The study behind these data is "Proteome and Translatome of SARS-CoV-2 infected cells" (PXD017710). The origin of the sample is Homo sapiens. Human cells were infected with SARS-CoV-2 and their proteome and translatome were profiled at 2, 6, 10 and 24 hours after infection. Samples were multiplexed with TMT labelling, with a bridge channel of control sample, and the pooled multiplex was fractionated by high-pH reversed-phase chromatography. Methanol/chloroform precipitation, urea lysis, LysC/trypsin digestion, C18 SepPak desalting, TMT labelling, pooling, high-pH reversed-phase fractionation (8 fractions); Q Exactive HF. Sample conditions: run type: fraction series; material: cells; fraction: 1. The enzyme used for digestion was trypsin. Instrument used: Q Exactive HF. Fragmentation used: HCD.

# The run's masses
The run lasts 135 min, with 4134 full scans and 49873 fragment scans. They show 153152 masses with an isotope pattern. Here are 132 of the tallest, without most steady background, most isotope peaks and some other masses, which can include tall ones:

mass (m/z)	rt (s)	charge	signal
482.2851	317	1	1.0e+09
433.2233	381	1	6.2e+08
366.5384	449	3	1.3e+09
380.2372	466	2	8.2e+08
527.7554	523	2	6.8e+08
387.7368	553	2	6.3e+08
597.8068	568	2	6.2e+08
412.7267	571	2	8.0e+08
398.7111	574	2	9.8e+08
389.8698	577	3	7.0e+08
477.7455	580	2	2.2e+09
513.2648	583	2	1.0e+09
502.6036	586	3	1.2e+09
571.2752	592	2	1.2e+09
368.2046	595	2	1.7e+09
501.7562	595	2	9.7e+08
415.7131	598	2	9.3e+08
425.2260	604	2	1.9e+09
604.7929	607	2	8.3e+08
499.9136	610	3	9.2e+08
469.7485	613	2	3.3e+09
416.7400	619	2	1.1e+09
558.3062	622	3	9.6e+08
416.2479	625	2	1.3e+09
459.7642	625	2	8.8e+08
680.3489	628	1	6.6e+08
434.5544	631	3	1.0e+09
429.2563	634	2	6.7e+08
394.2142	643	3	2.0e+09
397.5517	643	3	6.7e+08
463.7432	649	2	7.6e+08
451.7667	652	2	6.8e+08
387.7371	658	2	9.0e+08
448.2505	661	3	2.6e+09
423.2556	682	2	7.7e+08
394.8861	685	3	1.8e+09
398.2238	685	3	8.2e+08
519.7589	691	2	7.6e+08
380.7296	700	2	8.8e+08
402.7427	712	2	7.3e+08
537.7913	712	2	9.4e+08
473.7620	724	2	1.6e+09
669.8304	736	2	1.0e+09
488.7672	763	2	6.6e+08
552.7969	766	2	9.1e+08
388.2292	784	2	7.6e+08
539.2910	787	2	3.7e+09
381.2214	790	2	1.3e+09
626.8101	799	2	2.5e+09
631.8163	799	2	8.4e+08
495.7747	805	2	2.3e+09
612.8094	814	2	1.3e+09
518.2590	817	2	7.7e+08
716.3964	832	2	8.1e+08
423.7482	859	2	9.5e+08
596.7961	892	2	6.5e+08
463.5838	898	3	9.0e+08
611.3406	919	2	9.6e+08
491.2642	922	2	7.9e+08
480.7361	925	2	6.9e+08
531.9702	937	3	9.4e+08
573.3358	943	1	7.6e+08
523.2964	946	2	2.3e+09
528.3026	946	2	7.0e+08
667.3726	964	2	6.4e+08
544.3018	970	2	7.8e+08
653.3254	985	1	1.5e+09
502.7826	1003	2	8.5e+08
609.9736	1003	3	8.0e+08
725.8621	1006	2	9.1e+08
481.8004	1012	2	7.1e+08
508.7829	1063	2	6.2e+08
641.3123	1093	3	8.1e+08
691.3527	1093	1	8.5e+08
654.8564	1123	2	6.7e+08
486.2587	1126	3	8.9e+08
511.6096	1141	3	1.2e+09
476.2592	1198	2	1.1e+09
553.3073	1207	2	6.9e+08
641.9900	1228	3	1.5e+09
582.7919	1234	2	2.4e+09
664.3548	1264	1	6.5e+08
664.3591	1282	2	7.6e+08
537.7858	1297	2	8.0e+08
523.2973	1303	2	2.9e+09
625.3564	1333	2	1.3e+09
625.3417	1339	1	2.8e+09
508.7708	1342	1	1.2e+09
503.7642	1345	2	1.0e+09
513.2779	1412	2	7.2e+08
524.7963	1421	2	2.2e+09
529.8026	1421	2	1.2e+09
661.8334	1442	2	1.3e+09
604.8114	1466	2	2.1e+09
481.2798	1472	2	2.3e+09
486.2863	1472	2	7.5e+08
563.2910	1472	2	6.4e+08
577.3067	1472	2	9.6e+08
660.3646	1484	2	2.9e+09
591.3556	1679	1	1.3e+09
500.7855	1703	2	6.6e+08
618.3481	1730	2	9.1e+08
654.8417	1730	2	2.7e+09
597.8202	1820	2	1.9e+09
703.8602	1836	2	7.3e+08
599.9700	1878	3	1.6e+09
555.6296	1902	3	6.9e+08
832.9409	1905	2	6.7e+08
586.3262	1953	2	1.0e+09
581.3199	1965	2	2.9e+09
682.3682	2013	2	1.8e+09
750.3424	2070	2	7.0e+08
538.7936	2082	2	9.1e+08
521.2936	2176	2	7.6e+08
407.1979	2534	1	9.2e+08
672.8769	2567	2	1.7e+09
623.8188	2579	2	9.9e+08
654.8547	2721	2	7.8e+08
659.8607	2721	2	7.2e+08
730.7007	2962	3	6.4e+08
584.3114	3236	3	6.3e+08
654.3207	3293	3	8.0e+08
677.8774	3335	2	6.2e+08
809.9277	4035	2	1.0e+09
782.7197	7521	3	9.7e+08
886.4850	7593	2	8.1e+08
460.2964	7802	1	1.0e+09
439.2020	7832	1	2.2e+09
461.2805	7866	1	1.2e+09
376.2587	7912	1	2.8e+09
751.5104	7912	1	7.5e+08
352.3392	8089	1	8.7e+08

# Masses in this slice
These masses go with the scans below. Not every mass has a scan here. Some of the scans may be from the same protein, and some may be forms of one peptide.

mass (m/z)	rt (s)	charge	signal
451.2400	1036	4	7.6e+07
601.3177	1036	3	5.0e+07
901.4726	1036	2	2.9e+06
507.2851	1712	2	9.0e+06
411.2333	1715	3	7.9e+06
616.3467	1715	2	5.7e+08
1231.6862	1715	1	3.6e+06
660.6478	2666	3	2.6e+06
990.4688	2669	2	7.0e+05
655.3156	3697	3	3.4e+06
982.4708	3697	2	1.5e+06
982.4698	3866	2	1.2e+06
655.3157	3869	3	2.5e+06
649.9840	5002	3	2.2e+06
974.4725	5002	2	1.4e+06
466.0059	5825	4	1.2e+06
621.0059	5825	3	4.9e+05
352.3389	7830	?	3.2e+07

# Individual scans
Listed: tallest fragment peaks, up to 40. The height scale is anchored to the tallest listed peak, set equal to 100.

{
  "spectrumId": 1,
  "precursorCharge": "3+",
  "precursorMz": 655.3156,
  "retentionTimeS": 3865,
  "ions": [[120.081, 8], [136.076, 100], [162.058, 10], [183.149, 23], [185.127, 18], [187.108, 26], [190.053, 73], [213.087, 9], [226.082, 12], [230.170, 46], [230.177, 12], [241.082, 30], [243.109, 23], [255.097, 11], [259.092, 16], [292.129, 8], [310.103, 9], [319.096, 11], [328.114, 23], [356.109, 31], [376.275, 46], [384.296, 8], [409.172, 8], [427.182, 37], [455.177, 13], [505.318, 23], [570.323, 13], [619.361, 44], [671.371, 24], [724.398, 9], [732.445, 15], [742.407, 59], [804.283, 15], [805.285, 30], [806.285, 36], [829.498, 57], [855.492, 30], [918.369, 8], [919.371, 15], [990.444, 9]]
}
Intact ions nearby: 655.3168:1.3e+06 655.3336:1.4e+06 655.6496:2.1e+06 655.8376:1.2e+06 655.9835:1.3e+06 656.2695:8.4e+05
What it could be:
* [Acetyl]-M[Oxidation]EESVNQMQPLNEK[TMT6plex] | very high
Source protein: RNA-binding protein RO60 (RO60, P10155)
Peak identities: y1 +K[TMT6plex] = 376.275, y2 +E = 505.318, y3 +N = 619.361, y4 +L = 732.445, y5 +P = 829.498, b1 +[Acetyl]-M[Oxidation] = 190.053, b2 +E = 319.096, b2-CH4SO = 255.097, a1 = 162.058, whole tag = 230.170

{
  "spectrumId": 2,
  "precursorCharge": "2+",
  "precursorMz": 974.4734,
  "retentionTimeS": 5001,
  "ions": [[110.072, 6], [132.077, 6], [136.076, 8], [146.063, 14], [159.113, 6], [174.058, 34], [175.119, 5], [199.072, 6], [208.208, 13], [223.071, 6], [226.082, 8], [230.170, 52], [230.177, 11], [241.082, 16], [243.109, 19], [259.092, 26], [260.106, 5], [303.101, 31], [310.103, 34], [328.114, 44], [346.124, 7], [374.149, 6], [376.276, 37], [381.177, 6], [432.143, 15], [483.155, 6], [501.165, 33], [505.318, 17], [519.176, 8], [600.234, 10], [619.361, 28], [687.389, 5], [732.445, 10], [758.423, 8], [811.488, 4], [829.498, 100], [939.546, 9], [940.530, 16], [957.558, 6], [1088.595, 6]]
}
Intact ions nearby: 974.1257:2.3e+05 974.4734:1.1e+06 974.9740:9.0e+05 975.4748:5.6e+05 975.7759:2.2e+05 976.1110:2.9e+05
Relative to scan 1, this peptide measures about 15.99 Da lighter. Shared peaks include scan 1's y1, y2, y3, y4 and y5. Shifted by that mass: that scan's b1 to 174.058, b2 to 303.101.
What it could be:
* [Acetyl]-MEESVNQMQPLNEK[TMT6plex] | very high
Source protein: RNA-binding protein RO60 (RO60, P10155)
Peak identities: y1 +K[TMT6plex] = 376.276, y2 +E = 505.318, y3 +N = 619.361, y4 +L = 732.445, y5 +P = 829.498, y6 +Q = 957.558, y7 +M = 1088.595, b1 +[Acetyl]-M = 174.058, b2 +E = 303.101, b3 +E = 432.143, b4 +S = 519.176, y5-H2O = 811.488, y6-H2O = 939.546, y6-NH3 = 940.530, b4-H2O = 501.165, b5-H2O = 600.234, a1 = 146.063, int. EE-H2O = 241.082, int. NQ = 243.109, int. EE = 259.092, int. QM = 260.106, int. EES-H2O = 328.114, int. EES = 346.124, int. NQM = 374.149, whole tag = 230.170

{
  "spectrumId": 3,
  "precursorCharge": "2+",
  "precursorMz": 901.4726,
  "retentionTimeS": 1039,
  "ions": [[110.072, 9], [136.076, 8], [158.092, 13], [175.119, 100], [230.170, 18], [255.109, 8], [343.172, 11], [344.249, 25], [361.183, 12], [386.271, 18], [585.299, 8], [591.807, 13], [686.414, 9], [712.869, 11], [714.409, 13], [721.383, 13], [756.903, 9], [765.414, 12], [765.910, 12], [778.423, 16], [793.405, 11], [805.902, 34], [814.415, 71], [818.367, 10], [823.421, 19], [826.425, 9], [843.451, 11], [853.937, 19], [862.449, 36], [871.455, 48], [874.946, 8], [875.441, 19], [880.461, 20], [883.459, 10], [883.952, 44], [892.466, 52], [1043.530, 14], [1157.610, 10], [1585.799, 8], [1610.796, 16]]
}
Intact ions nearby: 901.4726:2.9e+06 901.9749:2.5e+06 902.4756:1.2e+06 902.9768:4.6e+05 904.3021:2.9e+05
What it could be:
* [TMT6plex]-RAQEEAERLEADR | very high
Source protein: Ezrin (EZR, P15311)
Peak identities: y1 +R = 175.119, y3 +AD = 361.183, b1 +[TMT6plex]-R = 386.271, b4 +AQE = 714.409, b5 +E = 843.451, b7 +AE = 1043.530, b10 2+ +RLE = 721.383, b11 2+ +A = 756.903, b12 2+ +D = 814.415, y1-NH3 = 158.092, y3-H2O = 343.172, y5-H2O = 585.299, b5-NH3 = 826.425, b8-NH3 2+ = 591.807, b10-NH3 2+ = 712.869, b12-NH3 = 1610.796, b12-NH3 2+ = 805.902, a4 = 686.414, precursor-H2O 2+ = 892.466, whole tag = 230.170

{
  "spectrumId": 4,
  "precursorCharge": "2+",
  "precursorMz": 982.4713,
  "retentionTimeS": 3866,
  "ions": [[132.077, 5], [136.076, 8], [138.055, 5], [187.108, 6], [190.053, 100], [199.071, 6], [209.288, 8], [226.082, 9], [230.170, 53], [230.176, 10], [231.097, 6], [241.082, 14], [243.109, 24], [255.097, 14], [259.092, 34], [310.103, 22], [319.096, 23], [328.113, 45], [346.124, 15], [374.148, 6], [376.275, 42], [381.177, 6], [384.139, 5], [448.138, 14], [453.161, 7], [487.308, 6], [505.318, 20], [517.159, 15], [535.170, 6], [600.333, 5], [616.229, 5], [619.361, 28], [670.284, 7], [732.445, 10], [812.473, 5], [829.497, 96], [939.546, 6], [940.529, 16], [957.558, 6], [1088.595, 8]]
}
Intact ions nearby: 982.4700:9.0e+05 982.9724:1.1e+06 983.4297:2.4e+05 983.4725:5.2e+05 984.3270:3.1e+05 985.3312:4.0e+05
Same neutral mass as scan 1, in a different charge state and at about the same time. Recurring here: that scan's b1, b2, y1, y2, y3, y4 and y5.
What it could be:
* [Acetyl]-M[Oxidation]EESVNQMQPLNEK[TMT6plex] | very high
Source protein: RNA-binding protein RO60 (RO60, P10155)
Peak identities: y1 +K[TMT6plex] = 376.275, y2 +E = 505.318, y3 +N = 619.361, y4 +L = 732.445, y5 +P = 829.497, y6 +Q = 957.558, y7 +M = 1088.595, b1 +[Acetyl]-M[Oxidation] = 190.053, b2 +E = 319.096, b3 +E = 448.138, b4 +S = 535.170, y2-H2O = 487.308, y5-NH3 = 812.473, y6-H2O = 939.546, y6-NH3 = 940.529, b2-CH4SO = 255.097, b3-CH4SO = 384.139, b4-H2O = 517.159, b5-H2O = 616.229, int. SV = 187.108, int. EE-CO = 231.097, int. EE-H2O = 241.082, int. NQ = 243.109, int. EE = 259.092, int. EES-H2O = 328.113, int. EES = 346.124, int. NQM = 374.148, whole tag = 230.170

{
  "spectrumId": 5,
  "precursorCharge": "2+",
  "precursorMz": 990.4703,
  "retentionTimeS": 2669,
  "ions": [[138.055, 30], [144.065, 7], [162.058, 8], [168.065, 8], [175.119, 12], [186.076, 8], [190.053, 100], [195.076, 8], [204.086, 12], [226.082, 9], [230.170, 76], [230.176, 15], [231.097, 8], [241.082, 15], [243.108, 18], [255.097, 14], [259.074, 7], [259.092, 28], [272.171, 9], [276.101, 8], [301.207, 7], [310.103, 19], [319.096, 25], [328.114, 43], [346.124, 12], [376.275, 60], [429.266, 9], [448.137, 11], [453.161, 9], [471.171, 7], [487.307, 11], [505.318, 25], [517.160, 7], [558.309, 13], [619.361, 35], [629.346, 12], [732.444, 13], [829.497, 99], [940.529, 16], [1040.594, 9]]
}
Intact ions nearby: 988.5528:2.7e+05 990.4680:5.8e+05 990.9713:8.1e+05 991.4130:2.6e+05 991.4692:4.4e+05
Against scan 4, the neutral mass is about 16.00 Da heavier. The peaks in common include that scan's b1, b2, b3, y1, y2, y3, y4 and y5.
What it could be:
* [Acetyl]-M[Oxidation]EESVNQM[Oxidation]QPLNEK[TMT6plex] | very high
Source protein: RNA-binding protein RO60 (RO60, P10155)
Peak identities: y1 +K[TMT6plex] = 376.275, y2 +E = 505.318, y3 +N = 619.361, y4 +L = 732.444, y5 +P = 829.497, b1 +[Acetyl]-M[Oxidation] = 190.053, b2 +E = 319.096, b3 +E = 448.137, y2-H2O = 487.307, y6-NH3 = 940.529, y7-CH4SO = 1040.594, b2-CH4SO = 255.097, b4-CH4SO = 471.171, b4-H2O = 517.160, a1 = 162.058, int. EE-CO = 231.097, int. EE-H2O = 241.082, int. NQ = 243.108, int. EE = 259.092, int. QM[Oxidation] = 276.101, int. EES-H2O = 328.114, int. EES = 346.124, whole tag = 230.170

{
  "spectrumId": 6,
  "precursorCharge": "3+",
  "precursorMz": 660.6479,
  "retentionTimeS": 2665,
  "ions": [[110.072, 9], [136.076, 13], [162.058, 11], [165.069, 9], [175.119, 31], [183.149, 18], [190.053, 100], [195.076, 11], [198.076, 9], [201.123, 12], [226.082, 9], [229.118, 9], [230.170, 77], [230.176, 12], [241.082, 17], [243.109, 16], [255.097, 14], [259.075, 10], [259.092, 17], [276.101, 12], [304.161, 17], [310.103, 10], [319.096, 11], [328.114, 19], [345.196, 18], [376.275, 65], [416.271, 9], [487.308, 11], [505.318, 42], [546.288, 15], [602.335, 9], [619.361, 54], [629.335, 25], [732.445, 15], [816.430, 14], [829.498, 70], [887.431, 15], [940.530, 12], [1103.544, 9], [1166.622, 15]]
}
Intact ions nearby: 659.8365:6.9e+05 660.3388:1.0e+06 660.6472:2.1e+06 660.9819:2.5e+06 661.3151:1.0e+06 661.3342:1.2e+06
The same neutral mass as scan 5, in a different charge state and at about the same time. The peaks in common include that scan's b1, b2, y1, y2, y3, y4 and y5.
What it could be:
* [Acetyl]-M[Oxidation]EESVNQM[Oxidation]QPLNEK[TMT6plex] | very high
Source protein: RNA-binding protein RO60 (RO60, P10155)
Peak identities: y1 +K[TMT6plex] = 376.275, y2 +E = 505.318, y3 +N = 619.361, y4 +L = 732.445, y5 +P = 829.498, b1 +[Acetyl]-M[Oxidation] = 190.053, b2 +E = 319.096, y2-H2O = 487.308, y3-NH3 = 602.335, y6-NH3 = 940.530, y13-NH3 2+ = 887.431, b2-CH4SO = 255.097, a1 = 162.058, int. EE-H2O = 241.082, int. NQ = 243.109, int. EE = 259.092, int. QM[Oxidation] = 276.101, whole tag = 230.170

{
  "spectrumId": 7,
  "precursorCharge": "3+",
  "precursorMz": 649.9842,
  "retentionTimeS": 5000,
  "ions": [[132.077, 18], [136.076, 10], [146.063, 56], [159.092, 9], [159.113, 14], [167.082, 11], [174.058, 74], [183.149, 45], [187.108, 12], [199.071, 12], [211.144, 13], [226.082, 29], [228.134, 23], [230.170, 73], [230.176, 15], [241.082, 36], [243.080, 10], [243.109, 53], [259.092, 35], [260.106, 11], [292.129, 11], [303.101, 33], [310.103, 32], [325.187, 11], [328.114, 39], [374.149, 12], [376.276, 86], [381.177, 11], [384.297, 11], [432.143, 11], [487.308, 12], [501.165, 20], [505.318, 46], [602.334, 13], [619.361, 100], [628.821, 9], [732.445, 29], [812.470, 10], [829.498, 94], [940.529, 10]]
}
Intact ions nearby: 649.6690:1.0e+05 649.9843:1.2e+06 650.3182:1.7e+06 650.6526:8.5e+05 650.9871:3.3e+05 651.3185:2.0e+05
Same neutral mass as scan 2, in a different charge state and at about the same time. Shared peaks include that scan's b1, b2, b3, y1, y2, y3, y4 and y5.
What it could be:
* [Acetyl]-MEESVNQMQPLNEK[TMT6plex] | very high
Source protein: RNA-binding protein RO60 (RO60, P10155)
Peak identities: y1 +K[TMT6plex] = 376.276, y2 +E = 505.318, y3 +N = 619.361, y4 +L = 732.445, y5 +P = 829.498, b1 +[Acetyl]-M = 174.058, b2 +E = 303.101, b3 +E = 432.143, y2-H2O = 487.308, y3-NH3 = 602.334, y5-NH3 = 812.470, y6-NH3 = 940.529, b4-H2O = 501.165, a1 = 146.063, int. SV-CO = 159.113, int. PL-CO = 183.149, int. SV = 187.108, int. PL = 211.144, int. LN = 228.134, int. EE-H2O = 241.082, int. NQ = 243.109, int. EE = 259.092, int. QM = 260.106, int. PLN = 325.187, int. NQM = 374.149, whole tag = 230.170

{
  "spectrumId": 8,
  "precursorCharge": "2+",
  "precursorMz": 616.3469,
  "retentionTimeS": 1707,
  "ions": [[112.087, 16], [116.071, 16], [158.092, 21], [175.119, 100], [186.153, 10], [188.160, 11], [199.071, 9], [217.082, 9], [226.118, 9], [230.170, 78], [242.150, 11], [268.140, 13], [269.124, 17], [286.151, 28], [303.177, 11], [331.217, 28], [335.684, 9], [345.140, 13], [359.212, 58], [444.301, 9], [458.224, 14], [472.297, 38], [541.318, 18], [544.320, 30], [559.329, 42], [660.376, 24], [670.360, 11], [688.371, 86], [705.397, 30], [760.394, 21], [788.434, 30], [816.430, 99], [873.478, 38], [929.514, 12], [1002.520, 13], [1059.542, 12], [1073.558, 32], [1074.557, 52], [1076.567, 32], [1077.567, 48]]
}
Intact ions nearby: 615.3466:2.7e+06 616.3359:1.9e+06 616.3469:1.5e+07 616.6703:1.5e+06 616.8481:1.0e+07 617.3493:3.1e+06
What it could be:
* [TMT6plex]-ELSEQIQR | very high
Source protein: Ezrin (EZR, P15311)
Peak identities: y1 +R = 175.119, y2 +Q = 303.177, y4 +QI = 544.320, y6 +SE = 760.394, y7 +L = 873.478, b1 +[TMT6plex]-E = 359.212, b2 +L = 472.297, b3 +S = 559.329, b4 +E = 688.371, b5 +Q = 816.430, b6 +I = 929.514, y1-NH3 = 158.092, y2-NH3 = 286.151, b3-H2O = 541.318, b4-H2O = 670.360, a1 = 331.217, a2 = 444.301, a4 = 660.376, a5 = 788.434, int. SE-H2O = 199.071, int. SE = 217.082, int. QI = 242.150, int. SEQ = 345.140, int. LSEQ = 458.224, immonium R-NH3 = 112.087, whole tag = 230.170

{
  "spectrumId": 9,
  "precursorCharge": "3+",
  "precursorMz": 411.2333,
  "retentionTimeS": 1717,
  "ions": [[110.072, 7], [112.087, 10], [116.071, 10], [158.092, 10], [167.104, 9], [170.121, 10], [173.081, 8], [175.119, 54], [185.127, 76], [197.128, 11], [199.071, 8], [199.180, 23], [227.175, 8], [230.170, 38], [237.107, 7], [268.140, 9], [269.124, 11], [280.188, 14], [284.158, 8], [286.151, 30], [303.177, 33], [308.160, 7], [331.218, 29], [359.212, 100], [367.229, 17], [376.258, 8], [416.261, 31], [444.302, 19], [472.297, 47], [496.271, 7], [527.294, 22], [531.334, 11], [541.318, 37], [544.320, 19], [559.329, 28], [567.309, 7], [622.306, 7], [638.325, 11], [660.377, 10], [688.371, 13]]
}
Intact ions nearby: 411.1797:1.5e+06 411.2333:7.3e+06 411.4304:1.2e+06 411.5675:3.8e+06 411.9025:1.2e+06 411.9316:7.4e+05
Same neutral mass as scan 8, at another charge and at about the same time. The peaks in common include that scan's b1, b2, b3, b4, y1, y2 and y4.
What it could be:
* [TMT6plex]-ELSEQIQR | very high
Source protein: Ezrin (EZR, P15311)
Peak identities: y1 +R = 175.119, y2 +Q = 303.177, y3 +I = 416.261, y4 +Q = 544.320, b1 +[TMT6plex]-E = 359.212, b2 +L = 472.297, b3 +S = 559.329, b4 +E = 688.371, y1-NH3 = 158.092, y2-NH3 = 286.151, y4-NH3 = 527.294, b3-H2O = 541.318, a1 = 331.218, a2 = 444.302, a3 = 531.334, a4 = 660.377, immonium R-NH3 = 112.087, whole tag = 230.170

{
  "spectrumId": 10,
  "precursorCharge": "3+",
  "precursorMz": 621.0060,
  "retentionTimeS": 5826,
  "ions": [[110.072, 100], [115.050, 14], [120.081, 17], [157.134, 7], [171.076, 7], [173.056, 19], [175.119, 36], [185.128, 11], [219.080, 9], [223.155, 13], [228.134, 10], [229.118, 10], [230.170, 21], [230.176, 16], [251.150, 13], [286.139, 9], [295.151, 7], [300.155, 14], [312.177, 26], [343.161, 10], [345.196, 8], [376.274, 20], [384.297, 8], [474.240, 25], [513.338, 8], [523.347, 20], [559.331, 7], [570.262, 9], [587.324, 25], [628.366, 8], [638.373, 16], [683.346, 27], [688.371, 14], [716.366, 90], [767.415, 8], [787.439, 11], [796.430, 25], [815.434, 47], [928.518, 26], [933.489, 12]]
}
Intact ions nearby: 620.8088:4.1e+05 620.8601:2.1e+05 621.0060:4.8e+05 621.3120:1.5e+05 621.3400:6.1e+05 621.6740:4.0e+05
What it could be:
* [TMT6plex]-DELEVIHLIEEHR | very high
Source protein: RNA-binding protein RO60 (RO60, P10155)
Peak identities: y1 +R = 175.119, y2 +H = 312.177, y4 +EE = 570.262, y5 +I = 683.346, y6 +L = 796.430, y7 +H = 933.489, b1 +[TMT6plex]-D = 345.196, b2 +E = 474.240, b3 +L = 587.324, b4 +E = 716.366, b5 +V = 815.434, b6 +I = 928.518, y2-NH3 = 295.151, a3 = 559.331, a4 = 688.371, a5 = 787.439, int. IH-CO = 223.155, int. EV = 229.118, int. IH = 251.150, immonium H = 110.072, whole tag = 230.170

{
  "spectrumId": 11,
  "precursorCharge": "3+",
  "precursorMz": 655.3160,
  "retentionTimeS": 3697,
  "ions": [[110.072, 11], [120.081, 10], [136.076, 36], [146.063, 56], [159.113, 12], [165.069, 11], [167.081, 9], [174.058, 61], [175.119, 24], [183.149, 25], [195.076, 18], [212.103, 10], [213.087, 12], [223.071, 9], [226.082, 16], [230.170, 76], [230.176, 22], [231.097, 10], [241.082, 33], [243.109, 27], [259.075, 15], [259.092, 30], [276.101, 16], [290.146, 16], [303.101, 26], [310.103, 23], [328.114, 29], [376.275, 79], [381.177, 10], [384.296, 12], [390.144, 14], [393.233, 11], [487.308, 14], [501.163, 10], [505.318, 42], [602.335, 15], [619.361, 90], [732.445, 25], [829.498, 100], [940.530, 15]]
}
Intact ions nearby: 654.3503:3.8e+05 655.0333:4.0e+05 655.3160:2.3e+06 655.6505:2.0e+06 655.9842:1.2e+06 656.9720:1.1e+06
The same precursor as scan 1, but 3 min earlier. A modification may sit on another residue here, which would move the fragments between the two sites. Shared peaks include that scan's y1, y2, y3, y4 and y5.
What it could be:
* [Acetyl]-MEESVNQM[Oxidation]QPLNEK[TMT6plex] | very high
Source protein: RNA-binding protein RO60 (RO60, P10155)
Peak identities: y1 +K[TMT6plex] = 376.275, y2 +E = 505.318, y3 +N = 619.361, y4 +L = 732.445, y5 +P = 829.498, b1 +[Acetyl]-M = 174.058, b2 +E = 303.101, y2-H2O = 487.308, y3-NH3 = 602.335, y6-NH3 = 940.530, b4-H2O = 501.163, a1 = 146.063, int. EE-CO = 231.097, int. EE-H2O = 241.082, int. NQ = 243.109, int. EE = 259.092, int. QM[Oxidation] = 276.101, int. NQM[Oxidation] = 390.144, whole tag = 230.170

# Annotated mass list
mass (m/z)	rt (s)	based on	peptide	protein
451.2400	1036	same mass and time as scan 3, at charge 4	[TMT6plex]-RAQEEAERLEADR	EZR
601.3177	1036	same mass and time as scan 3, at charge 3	[TMT6plex]-RAQEEAERLEADR	EZR
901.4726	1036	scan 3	[TMT6plex]-RAQEEAERLEADR	EZR
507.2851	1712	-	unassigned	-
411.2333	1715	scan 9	[TMT6plex]-ELSEQIQR	EZR
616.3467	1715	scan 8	[TMT6plex]-ELSEQIQR	EZR
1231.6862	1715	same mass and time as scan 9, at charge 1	[TMT6plex]-ELSEQIQR	EZR
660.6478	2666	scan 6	[Acetyl]-M[Oxidation]EESVNQM[Oxidation]QPLNEK[TMT6plex]	RO60
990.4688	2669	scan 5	[Acetyl]-M[Oxidation]EESVNQM[Oxidation]QPLNEK[TMT6plex]	RO60
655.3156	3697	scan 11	[Acetyl]-MEESVNQM[Oxidation]QPLNEK[TMT6plex]	RO60
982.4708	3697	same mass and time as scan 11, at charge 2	[Acetyl]-MEESVNQM[Oxidation]QPLNEK[TMT6plex]	RO60
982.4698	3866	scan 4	[Acetyl]-M[Oxidation]EESVNQMQPLNEK[TMT6plex]	RO60
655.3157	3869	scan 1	[Acetyl]-M[Oxidation]EESVNQMQPLNEK[TMT6plex]	RO60
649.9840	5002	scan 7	[Acetyl]-MEESVNQMQPLNEK[TMT6plex]	RO60
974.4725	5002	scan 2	[Acetyl]-MEESVNQMQPLNEK[TMT6plex]	RO60
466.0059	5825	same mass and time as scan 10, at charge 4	[TMT6plex]-DELEVIHLIEEHR	RO60
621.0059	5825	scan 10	[TMT6plex]-DELEVIHLIEEHR	RO60
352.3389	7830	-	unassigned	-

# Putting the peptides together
- Scans 1, 2, 4, 5, 6, 7, 10 and 11: 2 peptides of RNA-binding protein RO60 (RO60, P10155). These scans cover residues 1-14 and 240-252 of its 538 residues.
- Scans 3, 8 and 9: 2 peptides of Ezrin (EZR, P15311). These scans cover residues 364-371 and 381-393 of its 586 residues.